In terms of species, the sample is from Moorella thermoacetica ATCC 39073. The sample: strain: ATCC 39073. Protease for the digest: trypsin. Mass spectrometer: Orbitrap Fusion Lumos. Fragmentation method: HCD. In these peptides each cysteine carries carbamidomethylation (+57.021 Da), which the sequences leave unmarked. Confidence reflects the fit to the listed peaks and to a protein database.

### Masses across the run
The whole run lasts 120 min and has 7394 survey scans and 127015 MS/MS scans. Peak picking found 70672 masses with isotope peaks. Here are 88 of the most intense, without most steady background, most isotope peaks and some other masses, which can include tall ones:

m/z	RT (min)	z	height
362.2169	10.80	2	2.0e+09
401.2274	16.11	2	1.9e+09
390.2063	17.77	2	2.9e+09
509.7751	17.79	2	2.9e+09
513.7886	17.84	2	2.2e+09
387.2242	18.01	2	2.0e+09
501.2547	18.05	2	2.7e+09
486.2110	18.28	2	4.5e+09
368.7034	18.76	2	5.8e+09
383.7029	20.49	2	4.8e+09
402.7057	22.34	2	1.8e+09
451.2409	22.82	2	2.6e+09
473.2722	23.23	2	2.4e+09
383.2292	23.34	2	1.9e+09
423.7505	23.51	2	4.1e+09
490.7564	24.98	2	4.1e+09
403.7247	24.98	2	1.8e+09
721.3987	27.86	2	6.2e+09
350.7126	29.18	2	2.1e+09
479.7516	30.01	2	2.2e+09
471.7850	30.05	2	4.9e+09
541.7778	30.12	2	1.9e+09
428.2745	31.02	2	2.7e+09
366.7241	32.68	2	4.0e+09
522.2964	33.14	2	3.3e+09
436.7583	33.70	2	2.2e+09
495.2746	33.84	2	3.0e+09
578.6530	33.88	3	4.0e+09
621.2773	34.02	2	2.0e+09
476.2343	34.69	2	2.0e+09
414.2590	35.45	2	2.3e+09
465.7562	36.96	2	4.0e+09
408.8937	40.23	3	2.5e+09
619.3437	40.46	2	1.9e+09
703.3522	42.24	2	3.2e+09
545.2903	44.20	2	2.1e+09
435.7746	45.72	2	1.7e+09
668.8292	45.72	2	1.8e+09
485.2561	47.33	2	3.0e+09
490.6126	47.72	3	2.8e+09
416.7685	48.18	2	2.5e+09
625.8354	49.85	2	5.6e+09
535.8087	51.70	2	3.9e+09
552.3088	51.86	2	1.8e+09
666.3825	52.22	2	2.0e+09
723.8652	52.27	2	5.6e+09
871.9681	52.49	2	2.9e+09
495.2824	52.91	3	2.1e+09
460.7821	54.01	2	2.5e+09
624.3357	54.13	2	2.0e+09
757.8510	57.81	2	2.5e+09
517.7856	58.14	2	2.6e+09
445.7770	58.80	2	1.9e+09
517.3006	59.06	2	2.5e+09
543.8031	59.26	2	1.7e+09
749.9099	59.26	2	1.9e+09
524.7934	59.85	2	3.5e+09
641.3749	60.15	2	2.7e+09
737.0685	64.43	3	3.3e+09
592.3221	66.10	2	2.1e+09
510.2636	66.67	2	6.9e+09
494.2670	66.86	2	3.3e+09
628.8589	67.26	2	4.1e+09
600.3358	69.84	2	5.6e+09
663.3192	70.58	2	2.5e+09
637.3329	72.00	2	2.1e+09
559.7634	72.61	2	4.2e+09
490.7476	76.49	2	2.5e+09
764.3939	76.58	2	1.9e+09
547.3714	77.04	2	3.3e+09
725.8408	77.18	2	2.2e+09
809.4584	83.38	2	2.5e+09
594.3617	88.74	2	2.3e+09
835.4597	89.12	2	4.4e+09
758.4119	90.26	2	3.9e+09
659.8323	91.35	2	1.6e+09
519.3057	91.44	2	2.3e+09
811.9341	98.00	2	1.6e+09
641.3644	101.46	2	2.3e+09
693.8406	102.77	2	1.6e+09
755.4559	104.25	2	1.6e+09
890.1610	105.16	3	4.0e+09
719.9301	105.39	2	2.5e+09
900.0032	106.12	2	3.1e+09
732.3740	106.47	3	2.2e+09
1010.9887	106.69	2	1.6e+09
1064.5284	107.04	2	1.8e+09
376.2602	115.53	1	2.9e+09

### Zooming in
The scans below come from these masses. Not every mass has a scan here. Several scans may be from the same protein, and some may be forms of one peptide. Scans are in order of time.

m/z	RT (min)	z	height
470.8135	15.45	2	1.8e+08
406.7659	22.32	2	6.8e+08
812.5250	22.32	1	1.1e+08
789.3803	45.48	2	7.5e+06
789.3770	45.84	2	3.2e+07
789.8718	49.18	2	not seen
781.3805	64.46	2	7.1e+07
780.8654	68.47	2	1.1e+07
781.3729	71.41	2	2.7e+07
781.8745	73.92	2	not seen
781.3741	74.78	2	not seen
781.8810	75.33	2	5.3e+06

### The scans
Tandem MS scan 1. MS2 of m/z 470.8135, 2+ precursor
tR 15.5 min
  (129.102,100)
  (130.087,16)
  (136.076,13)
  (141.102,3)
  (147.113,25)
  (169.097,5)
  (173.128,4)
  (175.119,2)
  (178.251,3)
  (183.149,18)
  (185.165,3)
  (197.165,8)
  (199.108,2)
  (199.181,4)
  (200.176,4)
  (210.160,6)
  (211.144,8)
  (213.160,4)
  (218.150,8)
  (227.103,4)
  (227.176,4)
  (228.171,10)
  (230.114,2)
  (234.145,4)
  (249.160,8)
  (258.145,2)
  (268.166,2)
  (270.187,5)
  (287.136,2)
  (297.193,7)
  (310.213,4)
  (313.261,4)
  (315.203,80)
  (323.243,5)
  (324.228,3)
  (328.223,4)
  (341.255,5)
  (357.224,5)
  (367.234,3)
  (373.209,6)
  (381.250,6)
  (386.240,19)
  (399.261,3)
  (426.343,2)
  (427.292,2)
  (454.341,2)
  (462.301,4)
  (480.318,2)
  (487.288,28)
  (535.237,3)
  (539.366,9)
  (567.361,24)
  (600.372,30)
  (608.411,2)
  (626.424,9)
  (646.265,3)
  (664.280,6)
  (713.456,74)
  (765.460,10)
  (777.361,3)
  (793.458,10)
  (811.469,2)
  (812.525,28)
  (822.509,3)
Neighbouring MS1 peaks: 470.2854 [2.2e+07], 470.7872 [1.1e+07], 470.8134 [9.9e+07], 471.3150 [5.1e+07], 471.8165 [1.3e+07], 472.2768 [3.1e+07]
Suggested sequence: KVIITAPAK
Confidence: 0.99
Other contenders: nothing close
Labelled peaks:
  (129.102,100) = y_1-H2O
  (130.087,16) = y_1-NH3
  (136.076,13) = unassigned
  (141.102,3) = AP-CO internal
  (147.113,25) = y_1
  (169.097,5) = AP internal
  (173.128,4) = unassigned
  (175.119,2) = unassigned
  (178.251,3) = unassigned
  (183.149,18) = unassigned
  (185.165,3) = VI-CO internal
  (197.165,8) = unassigned
  (199.108,2) = unassigned
  (199.181,4) = II-CO internal
  (200.176,4) = a_2
  (210.160,6) = b_2-H2O
  (211.144,8) = b_2-NH3
  (213.160,4) = VI internal
  (218.150,8) = y_2
  (227.103,4) = unassigned
  (227.176,4) = II internal
  (228.171,10) = b_2
  (230.114,2) = unassigned
  (234.145,4) = unassigned
  (249.160,8) = unassigned
  (258.145,2) = unassigned
  (268.166,2) = unassigned
  (270.187,5) = unassigned
  (287.136,2) = unassigned
  (297.193,7) = y_3-H2O
  (310.213,4) = IIT-H2O internal
  (313.261,4) = a_3
  (315.203,80) = y_3
  (323.243,5) = b_3-H2O
  (324.228,3) = b_3-NH3
  (328.223,4) = IIT internal
  (341.255,5) = b_3
  (357.224,5) = unassigned
  (367.234,3) = unassigned
  (373.209,6) = unassigned
  (381.250,6) = unassigned
  (386.240,19) = y_4
  (399.261,3) = IITA internal
  (426.343,2) = a_4
  (427.292,2) = VIIT internal
  (454.341,2) = b_4
  (462.301,4) = precursor-NH3++
  (480.318,2) = unassigned
  (487.288,28) = y_5
  (535.237,3) = unassigned
  (539.366,9) = unassigned
  (567.361,24) = unassigned
  (600.372,30) = y_6
  (608.411,2) = b_6-H2O
  (626.424,9) = b_6
  (646.265,3) = unassigned
  (664.280,6) = unassigned
  (713.456,74) = y_7
  (765.460,10) = unassigned
  (777.361,3) = unassigned
  (793.458,10) = unassigned
  (811.469,2) = unassigned
  (812.525,28) = y_8
  (822.509,3) = unassigned
Further peaks fit a co-eluting peptide: SLRPLPEK, charge 2, m/z 470.29; its peaks: 357.22 b_3, 373.21 y_3, 567.36 b_5, 793.46 b_7

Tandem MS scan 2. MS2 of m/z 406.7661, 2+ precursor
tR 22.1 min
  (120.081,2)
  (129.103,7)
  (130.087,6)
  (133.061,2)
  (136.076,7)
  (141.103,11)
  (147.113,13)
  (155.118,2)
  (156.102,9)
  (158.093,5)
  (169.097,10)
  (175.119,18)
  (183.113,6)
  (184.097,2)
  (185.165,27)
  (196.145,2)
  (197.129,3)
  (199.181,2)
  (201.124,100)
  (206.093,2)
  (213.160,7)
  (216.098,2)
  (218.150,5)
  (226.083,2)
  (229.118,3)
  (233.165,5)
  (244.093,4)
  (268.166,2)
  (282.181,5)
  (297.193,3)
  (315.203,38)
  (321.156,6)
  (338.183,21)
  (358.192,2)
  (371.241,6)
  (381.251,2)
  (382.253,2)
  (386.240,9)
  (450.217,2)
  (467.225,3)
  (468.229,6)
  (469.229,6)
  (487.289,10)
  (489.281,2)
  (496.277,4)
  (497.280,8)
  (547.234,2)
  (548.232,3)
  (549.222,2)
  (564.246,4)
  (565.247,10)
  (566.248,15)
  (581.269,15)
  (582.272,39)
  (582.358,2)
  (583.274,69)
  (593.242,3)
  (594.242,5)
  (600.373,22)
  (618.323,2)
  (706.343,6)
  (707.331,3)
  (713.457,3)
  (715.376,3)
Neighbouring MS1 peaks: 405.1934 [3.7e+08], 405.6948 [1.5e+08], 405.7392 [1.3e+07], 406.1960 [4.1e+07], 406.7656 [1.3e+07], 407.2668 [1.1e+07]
Against scan 1, this peptide measures about 128.09 Da lighter. The peaks in common include scan 1's y_1, y_2, y_3, y_4, y_5, y_6 and y_7. Moved by the same mass: scan 1's b_3 to 213.16 (b_2 here).
Suggested sequence: VIITAPAK
Confidence: 0.99
Other contenders: nothing close
Labelled peaks:
  (120.081,2) = unassigned
  (129.103,7) = y_1-H2O
  (130.087,6) = y_1-NH3
  (133.061,2) = unassigned
  (136.076,7) = unassigned
  (141.103,11) = unassigned
  (147.113,13) = y_1
  (155.118,2) = unassigned
  (156.102,9) = unassigned
  (158.093,5) = unassigned
  (169.097,10) = unassigned
  (175.119,18) = unassigned
  (183.113,6) = unassigned
  (184.097,2) = unassigned
  (185.165,27) = a_2
  (196.145,2) = unassigned
  (197.129,3) = unassigned
  (199.181,2) = unassigned
  (201.124,100) = y_2-NH3
  (206.093,2) = unassigned
  (213.160,7) = b_2
  (216.098,2) = unassigned
  (218.150,5) = y_2
  (226.083,2) = unassigned
  (229.118,3) = unassigned
  (233.165,5) = unassigned
  (244.093,4) = unassigned
  (268.166,2) = unassigned
  (282.181,5) = unassigned
  (297.193,3) = y_3-H2O
  (315.203,38) = y_3
  (321.156,6) = unassigned
  (338.183,21) = unassigned
  (358.192,2) = unassigned
  (371.241,6) = unassigned
  (381.251,2) = unassigned
  (382.253,2) = unassigned
  (386.240,9) = y_4
  (450.217,2) = unassigned
  (467.225,3) = unassigned
  (468.229,6) = unassigned
  (469.229,6) = unassigned
  (487.289,10) = y_5
  (489.281,2) = unassigned
  (496.277,4) = unassigned
  (497.280,8) = unassigned
  (547.234,2) = unassigned
  (548.232,3) = unassigned
  (549.222,2) = unassigned
  (564.246,4) = unassigned
  (565.247,10) = unassigned
  (566.248,15) = unassigned
  (581.269,15) = unassigned
  (582.272,39) = unassigned
  (582.358,2) = y_6-H2O
  (583.274,69) = unassigned
  (593.242,3) = unassigned
  (594.242,5) = unassigned
  (600.373,22) = y_6
  (618.323,2) = unassigned
  (706.343,6) = unassigned
  (707.331,3) = unassigned
  (713.457,3) = y_7
  (715.376,3) = unassigned

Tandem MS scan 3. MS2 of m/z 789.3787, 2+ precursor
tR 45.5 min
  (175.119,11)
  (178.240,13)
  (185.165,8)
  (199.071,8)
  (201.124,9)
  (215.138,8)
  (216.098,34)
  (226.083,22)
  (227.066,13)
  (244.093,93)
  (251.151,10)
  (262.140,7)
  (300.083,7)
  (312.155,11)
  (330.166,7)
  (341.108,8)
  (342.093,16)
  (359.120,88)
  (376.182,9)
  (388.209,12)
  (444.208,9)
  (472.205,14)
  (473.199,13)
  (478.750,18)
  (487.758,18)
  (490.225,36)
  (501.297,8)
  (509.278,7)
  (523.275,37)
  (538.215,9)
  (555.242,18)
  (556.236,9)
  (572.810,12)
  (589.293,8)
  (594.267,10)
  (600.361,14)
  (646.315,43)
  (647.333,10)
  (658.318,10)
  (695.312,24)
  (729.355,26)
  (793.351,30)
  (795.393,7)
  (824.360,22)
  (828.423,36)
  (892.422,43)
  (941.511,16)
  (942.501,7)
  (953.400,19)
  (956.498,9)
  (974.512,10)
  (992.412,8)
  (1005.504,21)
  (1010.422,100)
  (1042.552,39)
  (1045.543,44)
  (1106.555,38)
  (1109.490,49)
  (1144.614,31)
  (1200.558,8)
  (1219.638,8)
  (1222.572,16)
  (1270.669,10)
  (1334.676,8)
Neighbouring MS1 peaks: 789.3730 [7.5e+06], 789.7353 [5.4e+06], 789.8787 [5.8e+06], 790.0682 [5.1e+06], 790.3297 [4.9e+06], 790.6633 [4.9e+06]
Suggested sequence: NEDITIVM[Oxidation]GVNNDK
Confidence: 0.99
Other contenders: nothing close
Labelled peaks:
  (175.119,11) = unassigned
  (178.240,13) = unassigned
  (185.165,8) = unassigned
  (199.071,8) = unassigned
  (201.124,9) = unassigned
  (215.138,8) = IT internal
  (216.098,34) = a_2
  (226.083,22) = b_2-H2O
  (227.066,13) = b_2-NH3
  (244.093,93) = b_2
  (251.151,10) = unassigned
  (262.140,7) = y_2
  (300.083,7) = unassigned
  (312.155,11) = DIT-H2O internal
  (330.166,7) = DIT internal
  (341.108,8) = b_3-H2O
  (342.093,16) = b_3-NH3
  (359.120,88) = b_3
  (376.182,9) = y_3
  (388.209,12) = unassigned
  (444.208,9) = a_4
  (472.205,14) = b_4
  (473.199,13) = y_4-NH3
  (478.750,18) = unassigned
  (487.758,18) = unassigned
  (490.225,36) = y_4
  (501.297,8) = unassigned
  (509.278,7) = unassigned
  (523.275,37) = unassigned
  (538.215,9) = unassigned
  (555.242,18) = b_5-H2O
  (556.236,9) = unassigned
  (572.810,12) = unassigned
  (589.293,8) = y_5
  (594.267,10) = unassigned
  (600.361,14) = unassigned
  (646.315,43) = y_6
  (647.333,10) = unassigned
  (658.318,10) = unassigned
  (695.312,24) = unassigned
  (729.355,26) = y_7-CH4SO
  (793.351,30) = y_7
  (795.393,7) = unassigned
  (824.360,22) = unassigned
  (828.423,36) = y_8-CH4SO
  (892.422,43) = y_8
  (941.511,16) = y_9-CH4SO
  (942.501,7) = unassigned
  (953.400,19) = unassigned
  (956.498,9) = unassigned
  (974.512,10) = unassigned
  (992.412,8) = unassigned
  (1005.504,21) = y_9
  (1010.422,100) = unassigned
  (1042.552,39) = y_10-CH4SO
  (1045.543,44) = unassigned
  (1106.555,38) = y_10
  (1109.490,49) = unassigned
  (1144.614,31) = unassigned
  (1200.558,8) = unassigned
  (1219.638,8) = y_11
  (1222.572,16) = unassigned
  (1270.669,10) = y_12-CH4SO
  (1334.676,8) = y_12
Further peaks fit a co-eluting peptide: LHHLVETSGAVIVGEETCTGTR, charge 3, m/z 789.40; its peaks: 175.12 y_1, 251.15 b_2, 388.21 b_3, 501.30 b_4, 594.27 y_5, 600.36 b_5, 695.31 y_6, 824.36 y_7, 953.40 y_8, 974.51 b_9, 1010.42 y_9, 1045.54 b_10, 1109.49 y_10, 1144.61 b_11, 1222.57 y_11

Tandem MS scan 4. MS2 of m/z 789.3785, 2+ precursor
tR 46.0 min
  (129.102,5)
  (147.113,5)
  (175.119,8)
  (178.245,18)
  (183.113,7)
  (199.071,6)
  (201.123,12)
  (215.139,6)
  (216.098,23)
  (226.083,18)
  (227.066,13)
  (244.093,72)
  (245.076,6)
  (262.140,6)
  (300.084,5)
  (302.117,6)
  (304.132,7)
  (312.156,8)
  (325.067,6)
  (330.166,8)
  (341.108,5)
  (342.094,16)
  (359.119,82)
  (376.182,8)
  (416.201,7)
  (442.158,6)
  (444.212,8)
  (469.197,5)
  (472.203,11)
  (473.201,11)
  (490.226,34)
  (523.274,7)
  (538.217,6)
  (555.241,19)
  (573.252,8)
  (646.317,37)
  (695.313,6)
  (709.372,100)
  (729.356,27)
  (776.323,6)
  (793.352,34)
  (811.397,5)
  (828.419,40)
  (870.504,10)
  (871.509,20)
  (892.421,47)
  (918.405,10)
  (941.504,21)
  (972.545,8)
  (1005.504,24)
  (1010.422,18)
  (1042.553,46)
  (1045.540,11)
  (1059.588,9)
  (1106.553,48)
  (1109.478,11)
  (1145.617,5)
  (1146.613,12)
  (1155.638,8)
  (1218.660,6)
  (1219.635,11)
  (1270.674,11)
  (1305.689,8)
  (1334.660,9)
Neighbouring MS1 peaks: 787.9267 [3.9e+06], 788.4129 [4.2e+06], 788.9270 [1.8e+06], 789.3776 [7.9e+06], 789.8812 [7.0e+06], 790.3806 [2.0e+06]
Same precursor as scan 3 and at about the same time. Recurring here: scan 3's y_4, y_6, y_7, y_8, y_9, y_10, y_11 and y_12.
Suggested sequence: NEDITIVM[Oxidation]GVNNDK
Confidence: 0.99
Other contenders: nothing close
Labelled peaks:
  (129.102,5) = y_1-H2O
  (147.113,5) = y_1
  (175.119,8) = unassigned
  (178.245,18) = unassigned
  (183.113,7) = unassigned
  (199.071,6) = unassigned
  (201.123,12) = unassigned
  (215.139,6) = IT internal
  (216.098,23) = a_2
  (226.083,18) = b_2-H2O
  (227.066,13) = b_2-NH3
  (244.093,72) = b_2
  (245.076,6) = ED internal
  (262.140,6) = y_2
  (300.084,5) = unassigned
  (302.117,6) = unassigned
  (304.132,7) = VM[Oxidation]G internal
  (312.156,8) = DIT-H2O internal
  (325.067,6) = unassigned
  (330.166,8) = DIT internal
  (341.108,5) = b_3-H2O
  (342.094,16) = b_3-NH3
  (359.119,82) = b_3
  (376.182,8) = y_3
  (416.201,7) = unassigned
  (442.158,6) = unassigned
  (444.212,8) = a_4
  (469.197,5) = unassigned
  (472.203,11) = b_4
  (473.201,11) = y_4-NH3
  (490.226,34) = y_4
  (523.274,7) = unassigned
  (538.217,6) = unassigned
  (555.241,19) = b_5-H2O
  (573.252,8) = b_5
  (646.317,37) = y_6
  (695.313,6) = unassigned
  (709.372,100) = unassigned
  (729.356,27) = y_7-CH4SO
  (776.323,6) = y_7-NH3
  (793.352,34) = y_7
  (811.397,5) = unassigned
  (828.419,40) = y_8-CH4SO
  (870.504,10) = unassigned
  (871.509,20) = unassigned
  (892.421,47) = y_8
  (918.405,10) = unassigned
  (941.504,21) = y_9-CH4SO
  (972.545,8) = unassigned
  (1005.504,24) = y_9
  (1010.422,18) = unassigned
  (1042.553,46) = y_10-CH4SO
  (1045.540,11) = unassigned
  (1059.588,9) = unassigned
  (1106.553,48) = y_10
  (1109.478,11) = unassigned
  (1145.617,5) = unassigned
  (1146.613,12) = unassigned
  (1155.638,8) = y_11-CH4SO
  (1218.660,6) = unassigned
  (1219.635,11) = y_11
  (1270.674,11) = unassigned
  (1305.689,8) = unassigned
  (1334.660,9) = y_12

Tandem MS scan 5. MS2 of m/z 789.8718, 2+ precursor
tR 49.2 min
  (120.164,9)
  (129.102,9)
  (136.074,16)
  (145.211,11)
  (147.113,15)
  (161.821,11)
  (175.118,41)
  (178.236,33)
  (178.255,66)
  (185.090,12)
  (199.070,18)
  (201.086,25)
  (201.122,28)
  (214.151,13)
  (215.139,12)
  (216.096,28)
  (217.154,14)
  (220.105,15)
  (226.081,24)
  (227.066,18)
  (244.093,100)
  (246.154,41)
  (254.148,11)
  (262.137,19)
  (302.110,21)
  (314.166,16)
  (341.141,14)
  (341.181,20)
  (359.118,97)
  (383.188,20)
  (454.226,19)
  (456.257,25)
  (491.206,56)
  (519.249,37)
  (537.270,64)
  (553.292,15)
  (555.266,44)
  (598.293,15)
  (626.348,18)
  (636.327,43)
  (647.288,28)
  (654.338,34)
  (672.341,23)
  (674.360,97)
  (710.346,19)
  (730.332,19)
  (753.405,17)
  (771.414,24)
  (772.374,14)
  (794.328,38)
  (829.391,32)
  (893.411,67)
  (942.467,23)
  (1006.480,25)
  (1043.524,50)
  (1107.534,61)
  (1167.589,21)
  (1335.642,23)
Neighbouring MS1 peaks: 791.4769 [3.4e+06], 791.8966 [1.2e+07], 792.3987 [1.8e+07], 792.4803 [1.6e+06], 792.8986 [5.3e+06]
Against scan 3, the neutral mass is about 0.99 Da heavier. The peaks in common include scan 3's b_2, b_3 and y_2. Shifted by that mass: scan 3's y_4 to 491.21, y_6 to 647.29, y_7 to 794.33, y_8 to 893.41, y_9 to 1006.48.
Suggested sequence: NEDITIVM[Oxidation]GVNN[Deamidated]DK
Confidence: 0.80
Other contenders: NEDITIVM[Oxidation]GVN[Deamidated]NDK [0.20]
Too few site-determining ions to place the modification firmly.
Labelled peaks (top candidate):
  (120.164,9) = unassigned
  (129.102,9) = y_1-H2O
  (136.074,16) = unassigned
  (145.211,11) = unassigned
  (147.113,15) = y_1
  (161.821,11) = unassigned
  (175.118,41) = unassigned
  (178.236,33) = unassigned
  (178.255,66) = unassigned
  (185.090,12) = unassigned
  (199.070,18) = unassigned
  (201.086,25) = unassigned
  (201.122,28) = unassigned
  (214.151,13) = unassigned
  (215.139,12) = unassigned
  (216.096,28) = a_2
  (217.154,14) = unassigned
  (220.105,15) = unassigned
  (226.081,24) = b_2-H2O
  (227.066,18) = b_2-NH3
  (244.093,100) = b_2
  (246.154,41) = unassigned
  (254.148,11) = unassigned
  (262.137,19) = y_2
  (302.110,21) = unassigned
  (314.166,16) = unassigned
  (341.141,14) = unassigned
  (341.181,20) = unassigned
  (359.118,97) = b_3
  (383.188,20) = unassigned
  (454.226,19) = unassigned
  (456.257,25) = unassigned
  (491.206,56) = y_4
  (519.249,37) = unassigned
  (537.270,64) = unassigned
  (553.292,15) = unassigned
  (555.266,44) = unassigned
  (598.293,15) = unassigned
  (626.348,18) = unassigned
  (636.327,43) = unassigned
  (647.288,28) = y_6
  (654.338,34) = unassigned
  (672.341,23) = unassigned
  (674.360,97) = unassigned
  (710.346,19) = unassigned
  (730.332,19) = y_7-CH4SO
  (753.405,17) = unassigned
  (771.414,24) = unassigned
  (772.374,14) = unassigned
  (794.328,38) = y_7
  (829.391,32) = unassigned
  (893.411,67) = y_8
  (942.467,23) = unassigned
  (1006.480,25) = y_9
  (1043.524,50) = y_10-CH4SO
  (1107.534,61) = y_10
  (1167.589,21) = unassigned
  (1335.642,23) = y_12

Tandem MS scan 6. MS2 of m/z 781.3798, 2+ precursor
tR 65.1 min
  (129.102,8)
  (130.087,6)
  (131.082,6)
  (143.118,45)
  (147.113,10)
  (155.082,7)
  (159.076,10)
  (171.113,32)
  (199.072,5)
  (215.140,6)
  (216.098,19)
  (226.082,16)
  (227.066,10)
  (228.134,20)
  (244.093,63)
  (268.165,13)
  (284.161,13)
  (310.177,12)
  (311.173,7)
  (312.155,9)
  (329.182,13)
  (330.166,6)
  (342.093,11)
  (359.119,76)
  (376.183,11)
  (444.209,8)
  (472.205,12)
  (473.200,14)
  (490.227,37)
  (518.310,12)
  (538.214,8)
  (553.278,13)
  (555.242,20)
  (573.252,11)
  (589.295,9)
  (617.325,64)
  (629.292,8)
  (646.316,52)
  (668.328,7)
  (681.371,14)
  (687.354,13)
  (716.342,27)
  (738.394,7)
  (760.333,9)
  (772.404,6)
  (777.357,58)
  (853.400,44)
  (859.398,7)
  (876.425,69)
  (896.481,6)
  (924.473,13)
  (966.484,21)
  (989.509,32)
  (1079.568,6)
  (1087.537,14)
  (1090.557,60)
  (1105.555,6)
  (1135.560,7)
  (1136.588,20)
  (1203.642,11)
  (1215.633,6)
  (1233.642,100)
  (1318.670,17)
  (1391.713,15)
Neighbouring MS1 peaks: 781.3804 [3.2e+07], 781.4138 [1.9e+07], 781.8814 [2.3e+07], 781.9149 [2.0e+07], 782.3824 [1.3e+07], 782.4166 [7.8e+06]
Against scan 4, this peptide measures about 16.00 Da lighter. The peaks in common include scan 4's b_2, b_3, b_4, b_5, y_1, y_3, y_4 and y_6. Moved by the same mass: scan 4's y_7 to 777.36, y_8 to 876.43, y_9 to 989.51, y_10 to 1090.56, y_11 to 1203.64.
Suggested sequence: NEDITIVMGVNNDK
Confidence: 0.99
Other contenders: nothing close
Labelled peaks:
  (129.102,8) = y_1-H2O
  (130.087,6) = y_1-NH3
  (131.082,6) = unassigned
  (143.118,45) = unassigned
  (147.113,10) = y_1
  (155.082,7) = unassigned
  (159.076,10) = unassigned
  (171.113,32) = unassigned
  (199.072,5) = unassigned
  (215.140,6) = IT internal
  (216.098,19) = a_2
  (226.082,16) = b_2-H2O
  (227.066,10) = b_2-NH3
  (228.134,20) = unassigned
  (244.093,63) = b_2
  (268.165,13) = unassigned
  (284.161,13) = unassigned
  (310.177,12) = unassigned
  (311.173,7) = unassigned
  (312.155,9) = DIT-H2O internal
  (329.182,13) = unassigned
  (330.166,6) = DIT internal
  (342.093,11) = b_3-NH3
  (359.119,76) = b_3
  (376.183,11) = y_3
  (444.209,8) = a_4
  (472.205,12) = b_4
  (473.200,14) = y_4-NH3
  (490.227,37) = y_4
  (518.310,12) = unassigned
  (538.214,8) = unassigned
  (553.278,13) = unassigned
  (555.242,20) = b_5-H2O
  (573.252,11) = b_5
  (589.295,9) = y_5
  (617.325,64) = unassigned
  (629.292,8) = y_6-NH3
  (646.316,52) = y_6
  (668.328,7) = b_6-H2O
  (681.371,14) = unassigned
  (687.354,13) = unassigned
  (716.342,27) = unassigned
  (738.394,7) = unassigned
  (760.333,9) = y_7-NH3
  (772.404,6) = unassigned
  (777.357,58) = y_7
  (853.400,44) = unassigned
  (859.398,7) = y_8-NH3
  (876.425,69) = y_8
  (896.481,6) = unassigned
  (924.473,13) = unassigned
  (966.484,21) = unassigned
  (989.509,32) = y_9
  (1079.568,6) = unassigned
  (1087.537,14) = unassigned
  (1090.557,60) = y_10
  (1105.555,6) = unassigned
  (1135.560,7) = unassigned
  (1136.588,20) = unassigned
  (1203.642,11) = y_11
  (1215.633,6) = unassigned
  (1233.642,100) = unassigned
  (1318.670,17) = y_12
  (1391.713,15) = unassigned

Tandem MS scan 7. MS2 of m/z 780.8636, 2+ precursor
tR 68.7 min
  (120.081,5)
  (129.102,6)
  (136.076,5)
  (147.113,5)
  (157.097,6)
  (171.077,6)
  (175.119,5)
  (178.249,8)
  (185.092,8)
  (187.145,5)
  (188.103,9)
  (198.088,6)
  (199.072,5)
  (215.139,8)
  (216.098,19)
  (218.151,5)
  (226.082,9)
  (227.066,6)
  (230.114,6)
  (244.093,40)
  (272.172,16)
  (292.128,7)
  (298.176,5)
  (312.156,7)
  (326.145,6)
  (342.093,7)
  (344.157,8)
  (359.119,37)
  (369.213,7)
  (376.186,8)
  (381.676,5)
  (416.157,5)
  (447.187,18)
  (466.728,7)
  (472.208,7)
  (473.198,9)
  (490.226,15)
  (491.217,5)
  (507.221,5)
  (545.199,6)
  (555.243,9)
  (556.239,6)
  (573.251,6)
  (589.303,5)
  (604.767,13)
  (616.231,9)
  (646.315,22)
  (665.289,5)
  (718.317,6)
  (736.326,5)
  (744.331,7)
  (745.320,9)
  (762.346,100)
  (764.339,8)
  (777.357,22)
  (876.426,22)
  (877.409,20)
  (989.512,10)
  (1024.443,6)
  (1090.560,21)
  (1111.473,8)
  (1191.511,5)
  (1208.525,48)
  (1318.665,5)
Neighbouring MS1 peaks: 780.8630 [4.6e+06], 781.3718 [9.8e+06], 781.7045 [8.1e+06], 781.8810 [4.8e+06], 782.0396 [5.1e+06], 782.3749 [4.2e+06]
Suggested sequence: unknown

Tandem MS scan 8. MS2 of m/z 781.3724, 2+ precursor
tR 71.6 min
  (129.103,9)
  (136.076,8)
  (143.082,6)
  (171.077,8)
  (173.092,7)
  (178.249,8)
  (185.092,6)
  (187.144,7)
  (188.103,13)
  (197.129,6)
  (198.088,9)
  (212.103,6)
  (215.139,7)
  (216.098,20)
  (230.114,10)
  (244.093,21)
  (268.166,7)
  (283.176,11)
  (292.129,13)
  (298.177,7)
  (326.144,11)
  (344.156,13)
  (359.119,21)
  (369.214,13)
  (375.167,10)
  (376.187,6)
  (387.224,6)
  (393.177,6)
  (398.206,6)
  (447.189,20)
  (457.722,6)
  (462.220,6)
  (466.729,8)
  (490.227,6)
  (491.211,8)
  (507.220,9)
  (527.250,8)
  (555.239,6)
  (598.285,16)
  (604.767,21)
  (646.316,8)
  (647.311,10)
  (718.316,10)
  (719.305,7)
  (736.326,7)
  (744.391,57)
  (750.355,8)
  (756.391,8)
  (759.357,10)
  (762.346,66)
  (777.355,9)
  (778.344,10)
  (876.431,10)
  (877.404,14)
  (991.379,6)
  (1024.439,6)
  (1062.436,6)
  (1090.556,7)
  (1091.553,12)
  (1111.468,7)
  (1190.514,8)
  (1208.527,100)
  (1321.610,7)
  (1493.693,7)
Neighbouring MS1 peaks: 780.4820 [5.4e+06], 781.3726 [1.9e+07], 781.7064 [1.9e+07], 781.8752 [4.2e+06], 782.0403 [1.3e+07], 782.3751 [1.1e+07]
The same precursor as scan 6, but 7 min later. The peaks in common include scan 6's b_2, b_3, y_3, y_4, y_6, y_7, y_8 and y_10.
Suggested sequence: NEDITIVMGVNNDK
Confidence: 0.90
Other contenders: nothing close
Labelled peaks:
  (129.103,9) = y_1-H2O
  (136.076,8) = unassigned
  (143.082,6) = unassigned
  (171.077,8) = unassigned
  (173.092,7) = unassigned
  (178.249,8) = unassigned
  (185.092,6) = unassigned
  (187.144,7) = unassigned
  (188.103,13) = unassigned
  (197.129,6) = unassigned
  (198.088,9) = unassigned
  (212.103,6) = unassigned
  (215.139,7) = unassigned
  (216.098,20) = a_2
  (230.114,10) = unassigned
  (244.093,21) = b_2
  (268.166,7) = unassigned
  (283.176,11) = unassigned
  (292.129,13) = unassigned
  (298.177,7) = unassigned
  (326.144,11) = unassigned
  (344.156,13) = unassigned
  (359.119,21) = b_3
  (369.214,13) = unassigned
  (375.167,10) = unassigned
  (376.187,6) = y_3
  (387.224,6) = unassigned
  (393.177,6) = unassigned
  (398.206,6) = unassigned
  (447.189,20) = unassigned
  (457.722,6) = unassigned
  (462.220,6) = unassigned
  (466.729,8) = unassigned
  (490.227,6) = y_4
  (491.211,8) = unassigned
  (507.220,9) = unassigned
  (527.250,8) = unassigned
  (555.239,6) = b_5-H2O
  (598.285,16) = unassigned
  (604.767,21) = unassigned
  (646.316,8) = y_6
  (647.311,10) = unassigned
  (718.316,10) = unassigned
  (719.305,7) = unassigned
  (736.326,7) = unassigned
  (744.391,57) = unassigned
  (750.355,8) = unassigned
  (756.391,8) = unassigned
  (759.357,10) = y_7-H2O
  (762.346,66) = unassigned
  (777.355,9) = y_7
  (778.344,10) = unassigned
  (876.431,10) = y_8
  (877.404,14) = unassigned
  (991.379,6) = unassigned
  (1024.439,6) = unassigned
  (1062.436,6) = unassigned
  (1090.556,7) = y_10
  (1091.553,12) = unassigned
  (1111.468,7) = unassigned
  (1190.514,8) = unassigned
  (1208.527,100) = unassigned
  (1321.610,7) = unassigned
  (1493.693,7) = unassigned

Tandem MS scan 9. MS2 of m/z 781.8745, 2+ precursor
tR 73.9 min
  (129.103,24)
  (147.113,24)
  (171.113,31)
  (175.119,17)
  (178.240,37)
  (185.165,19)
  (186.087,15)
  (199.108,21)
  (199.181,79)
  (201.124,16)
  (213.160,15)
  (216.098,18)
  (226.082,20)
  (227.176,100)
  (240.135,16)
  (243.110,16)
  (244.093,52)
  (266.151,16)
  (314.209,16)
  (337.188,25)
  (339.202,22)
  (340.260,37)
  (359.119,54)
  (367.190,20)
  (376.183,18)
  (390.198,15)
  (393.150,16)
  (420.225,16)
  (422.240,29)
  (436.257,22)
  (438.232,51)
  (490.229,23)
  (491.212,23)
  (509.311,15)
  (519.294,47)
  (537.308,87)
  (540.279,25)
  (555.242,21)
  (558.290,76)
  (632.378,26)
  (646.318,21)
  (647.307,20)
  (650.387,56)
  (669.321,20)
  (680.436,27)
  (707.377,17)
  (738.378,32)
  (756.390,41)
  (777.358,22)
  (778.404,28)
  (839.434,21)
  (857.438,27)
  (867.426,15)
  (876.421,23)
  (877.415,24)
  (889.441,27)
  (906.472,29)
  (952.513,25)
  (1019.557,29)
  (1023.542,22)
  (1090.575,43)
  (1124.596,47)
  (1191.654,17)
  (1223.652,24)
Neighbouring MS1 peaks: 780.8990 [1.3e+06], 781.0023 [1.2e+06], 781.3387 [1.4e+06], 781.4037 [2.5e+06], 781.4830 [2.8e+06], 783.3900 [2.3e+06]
Suggested sequence: NEDITIVMGVNNDK with an M+1 precursor
Confidence: 0.85
Other contenders: nothing close
Labelled peaks:
  (129.103,24) = y_1-H2O
  (147.113,24) = y_1
  (171.113,31) = unassigned
  (175.119,17) = unassigned
  (178.240,37) = unassigned
  (185.165,19) = unassigned
  (186.087,15) = unassigned
  (199.108,21) = unassigned
  (199.181,79) = unassigned
  (201.124,16) = unassigned
  (213.160,15) = unassigned
  (216.098,18) = a_2
  (226.082,20) = b_2-H2O
  (227.176,100) = unassigned
  (240.135,16) = unassigned
  (243.110,16) = unassigned
  (244.093,52) = b_2
  (266.151,16) = unassigned
  (314.209,16) = unassigned
  (337.188,25) = unassigned
  (339.202,22) = unassigned
  (340.260,37) = unassigned
  (359.119,54) = b_3
  (367.190,20) = unassigned
  (376.183,18) = y_3
  (390.198,15) = unassigned
  (393.150,16) = unassigned
  (420.225,16) = unassigned
  (422.240,29) = unassigned
  (436.257,22) = unassigned
  (438.232,51) = unassigned
  (490.229,23) = y_4
  (491.212,23) = unassigned
  (509.311,15) = unassigned
  (519.294,47) = unassigned
  (537.308,87) = unassigned
  (540.279,25) = unassigned
  (555.242,21) = b_5-H2O
  (558.290,76) = unassigned
  (632.378,26) = unassigned
  (646.318,21) = y_6
  (647.307,20) = unassigned
  (650.387,56) = unassigned
  (669.321,20) = b_6-NH3
  (680.436,27) = unassigned
  (707.377,17) = unassigned
  (738.378,32) = unassigned
  (756.390,41) = unassigned
  (777.358,22) = y_7
  (778.404,28) = unassigned
  (839.434,21) = unassigned
  (857.438,27) = unassigned
  (867.426,15) = unassigned
  (876.421,23) = y_8
  (877.415,24) = unassigned
  (889.441,27) = unassigned
  (906.472,29) = unassigned
  (952.513,25) = unassigned
  (1019.557,29) = unassigned
  (1023.542,22) = unassigned
  (1090.575,43) = y_10
  (1124.596,47) = unassigned
  (1191.654,17) = unassigned
  (1223.652,24) = unassigned

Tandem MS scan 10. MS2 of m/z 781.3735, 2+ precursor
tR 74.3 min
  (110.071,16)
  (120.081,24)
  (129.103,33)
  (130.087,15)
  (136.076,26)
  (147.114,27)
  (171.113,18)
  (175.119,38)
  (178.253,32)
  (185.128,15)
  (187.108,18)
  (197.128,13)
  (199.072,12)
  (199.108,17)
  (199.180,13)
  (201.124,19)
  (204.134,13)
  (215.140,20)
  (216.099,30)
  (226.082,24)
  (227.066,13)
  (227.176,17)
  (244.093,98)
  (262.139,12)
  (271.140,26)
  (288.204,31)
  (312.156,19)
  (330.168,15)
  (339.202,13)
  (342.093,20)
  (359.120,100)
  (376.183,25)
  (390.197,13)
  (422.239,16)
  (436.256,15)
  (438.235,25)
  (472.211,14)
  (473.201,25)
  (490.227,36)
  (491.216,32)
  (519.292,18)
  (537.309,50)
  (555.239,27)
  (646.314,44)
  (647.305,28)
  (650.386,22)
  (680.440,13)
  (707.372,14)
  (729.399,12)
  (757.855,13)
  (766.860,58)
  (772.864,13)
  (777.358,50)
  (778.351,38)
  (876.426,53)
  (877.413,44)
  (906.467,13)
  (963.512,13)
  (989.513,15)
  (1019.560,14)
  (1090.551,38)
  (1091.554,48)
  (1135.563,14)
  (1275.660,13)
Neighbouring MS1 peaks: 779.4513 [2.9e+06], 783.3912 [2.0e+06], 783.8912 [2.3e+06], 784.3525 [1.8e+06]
Same precursor as scan 8, but 3 min later. The peaks in common include scan 8's b_2, b_3, y_3, y_4, y_6, y_7, y_8 and y_10.
Suggested sequence: NEDITIVMGVNNDK
Confidence: 0.90
Other contenders: nothing close
Labelled peaks:
  (110.071,16) = unassigned
  (120.081,24) = unassigned
  (129.103,33) = y_1-H2O
  (130.087,15) = y_1-NH3
  (136.076,26) = unassigned
  (147.114,27) = y_1
  (171.113,18) = unassigned
  (175.119,38) = unassigned
  (178.253,32) = unassigned
  (185.128,15) = unassigned
  (187.108,18) = unassigned
  (197.128,13) = IT-H2O internal
  (199.072,12) = unassigned
  (199.108,17) = unassigned
  (199.180,13) = unassigned
  (201.124,19) = unassigned
  (204.134,13) = unassigned
  (215.140,20) = IT internal
  (216.099,30) = a_2
  (226.082,24) = b_2-H2O
  (227.066,13) = b_2-NH3
  (227.176,17) = unassigned
  (244.093,98) = b_2
  (262.139,12) = y_2
  (271.140,26) = GVN internal
  (288.204,31) = unassigned
  (312.156,19) = DIT-H2O internal
  (330.168,15) = DIT internal
  (339.202,13) = unassigned
  (342.093,20) = b_3-NH3
  (359.120,100) = b_3
  (376.183,25) = y_3
  (390.197,13) = unassigned
  (422.239,16) = unassigned
  (436.256,15) = unassigned
  (438.235,25) = unassigned
  (472.211,14) = b_4
  (473.201,25) = y_4-NH3
  (490.227,36) = y_4
  (491.216,32) = unassigned
  (519.292,18) = unassigned
  (537.309,50) = unassigned
  (555.239,27) = b_5-H2O
  (646.314,44) = y_6
  (647.305,28) = unassigned
  (650.386,22) = unassigned
  (680.440,13) = unassigned
  (707.372,14) = unassigned
  (729.399,12) = unassigned
  (757.855,13) = unassigned
  (766.860,58) = unassigned
  (772.864,13) = precursor-NH3++
  (777.358,50) = y_7
  (778.351,38) = unassigned
  (876.426,53) = y_8
  (877.413,44) = unassigned
  (906.467,13) = unassigned
  (963.512,13) = unassigned
  (989.513,15) = y_9
  (1019.560,14) = unassigned
  (1090.551,38) = y_10
  (1091.554,48) = y_10 isotope
  (1135.563,14) = unassigned
  (1275.660,13) = unassigned

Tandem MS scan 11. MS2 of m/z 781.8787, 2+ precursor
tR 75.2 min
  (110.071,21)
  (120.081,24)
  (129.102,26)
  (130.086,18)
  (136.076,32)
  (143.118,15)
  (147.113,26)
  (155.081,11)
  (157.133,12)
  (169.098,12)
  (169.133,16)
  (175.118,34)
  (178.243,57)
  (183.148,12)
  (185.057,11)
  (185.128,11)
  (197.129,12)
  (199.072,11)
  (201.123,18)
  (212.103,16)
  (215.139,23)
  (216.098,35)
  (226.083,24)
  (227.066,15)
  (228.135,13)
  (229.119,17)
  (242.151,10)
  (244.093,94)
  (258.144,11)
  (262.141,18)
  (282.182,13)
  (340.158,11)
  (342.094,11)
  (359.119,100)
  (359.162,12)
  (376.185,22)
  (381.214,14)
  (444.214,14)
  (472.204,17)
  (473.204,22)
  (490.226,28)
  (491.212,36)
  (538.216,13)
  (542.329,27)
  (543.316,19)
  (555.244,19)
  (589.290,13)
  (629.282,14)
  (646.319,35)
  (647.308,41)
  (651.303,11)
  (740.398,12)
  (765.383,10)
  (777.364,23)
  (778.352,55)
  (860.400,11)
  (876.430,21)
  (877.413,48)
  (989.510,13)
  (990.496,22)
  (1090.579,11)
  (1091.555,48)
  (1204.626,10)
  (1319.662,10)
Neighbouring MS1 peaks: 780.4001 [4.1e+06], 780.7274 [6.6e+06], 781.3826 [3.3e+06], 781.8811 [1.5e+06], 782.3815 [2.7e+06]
Against scan 6, the neutral mass is about 1.00 Da heavier. Recurring here: that scan's b_2, b_3, b_4, y_1 and y_3. Moved by the same mass: scan 6's y_6 to 647.31, y_7 to 778.35, y_8 to 877.41, y_9 to 990.50, y_10 to 1091.56.
Suggested sequence: NEDITIVMGVN[Deamidated]NDK
Confidence: 0.70
Other contenders: nothing close
Labelled peaks:
  (110.071,21) = unassigned
  (120.081,24) = unassigned
  (129.102,26) = y_1-H2O
  (130.086,18) = y_1-NH3
  (136.076,32) = unassigned
  (143.118,15) = unassigned
  (147.113,26) = y_1
  (155.081,11) = unassigned
  (157.133,12) = unassigned
  (169.098,12) = unassigned
  (169.133,16) = unassigned
  (175.118,34) = unassigned
  (178.243,57) = unassigned
  (183.148,12) = unassigned
  (185.057,11) = unassigned
  (185.128,11) = unassigned
  (197.129,12) = IT-H2O internal
  (199.072,11) = unassigned
  (201.123,18) = DI-CO internal
  (212.103,16) = unassigned
  (215.139,23) = IT internal
  (216.098,35) = a_2
  (226.083,24) = b_2-H2O
  (227.066,15) = b_2-NH3
  (228.135,13) = unassigned
  (229.119,17) = DI internal
  (242.151,10) = unassigned
  (244.093,94) = b_2
  (258.144,11) = unassigned
  (262.141,18) = y_2
  (282.182,13) = unassigned
  (340.158,11) = unassigned
  (342.094,11) = b_3-NH3
  (359.119,100) = b_3
  (359.162,12) = y_3-NH3
  (376.185,22) = y_3
  (381.214,14) = unassigned
  (444.214,14) = a_4
  (472.204,17) = b_4
  (473.204,22) = y_4-H2O
  (490.226,28) = unassigned
  (491.212,36) = y_4
  (538.216,13) = unassigned
  (542.329,27) = unassigned
  (543.316,19) = unassigned
  (555.244,19) = b_5-H2O
  (589.290,13) = unassigned
  (629.282,14) = y_6-H2O
  (646.319,35) = unassigned
  (647.308,41) = y_6
  (651.303,11) = unassigned
  (740.398,12) = unassigned
  (765.383,10) = unassigned
  (777.364,23) = unassigned
  (778.352,55) = y_7
  (860.400,11) = unassigned
  (876.430,21) = unassigned
  (877.413,48) = y_8
  (989.510,13) = unassigned
  (990.496,22) = y_9
  (1090.579,11) = unassigned
  (1091.555,48) = y_10
  (1204.626,10) = y_11
  (1319.662,10) = y_12

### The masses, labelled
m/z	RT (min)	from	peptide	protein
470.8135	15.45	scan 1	KVIITAPAK	Glyceraldehyde-3-phosphate dehydrogenase (Q2RLU2)
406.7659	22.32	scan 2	VIITAPAK	Glyceraldehyde-3-phosphate dehydrogenase (Q2RLU2)
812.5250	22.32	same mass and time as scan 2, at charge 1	VIITAPAK	Glyceraldehyde-3-phosphate dehydrogenase (Q2RLU2)
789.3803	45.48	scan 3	NEDITIVM[Oxidation]GVNNDK	Glyceraldehyde-3-phosphate dehydrogenase (Q2RLU2)
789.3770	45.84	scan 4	NEDITIVM[Oxidation]GVNNDK	Glyceraldehyde-3-phosphate dehydrogenase (Q2RLU2)
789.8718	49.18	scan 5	NEDITIVM[Oxidation]GVNN[Deamidated]DK (site uncertain)	Glyceraldehyde-3-phosphate dehydrogenase (Q2RLU2)
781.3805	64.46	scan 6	NEDITIVMGVNNDK	Glyceraldehyde-3-phosphate dehydrogenase (Q2RLU2)
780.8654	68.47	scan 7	unknown	-
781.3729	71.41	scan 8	NEDITIVMGVNNDK	Glyceraldehyde-3-phosphate dehydrogenase (Q2RLU2)
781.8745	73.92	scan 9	NEDITIVMGVNNDK with an M+1 precursor	Glyceraldehyde-3-phosphate dehydrogenase (Q2RLU2)
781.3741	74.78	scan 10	NEDITIVMGVNNDK	Glyceraldehyde-3-phosphate dehydrogenase (Q2RLU2)
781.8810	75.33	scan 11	NEDITIVMGVN[Deamidated]NDK (uncertain)	Glyceraldehyde-3-phosphate dehydrogenase (Q2RLU2), if the peptide is right

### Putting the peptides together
- Scans 1, 2, 3, 4, 5, 6, 8, 9 and 10: 3 peptides of Glyceraldehyde-3-phosphate dehydrogenase (Moth_0262, Q2RLU2). These scans cover residues 116-138 of its 335 residues. Scan 11 may belong here too.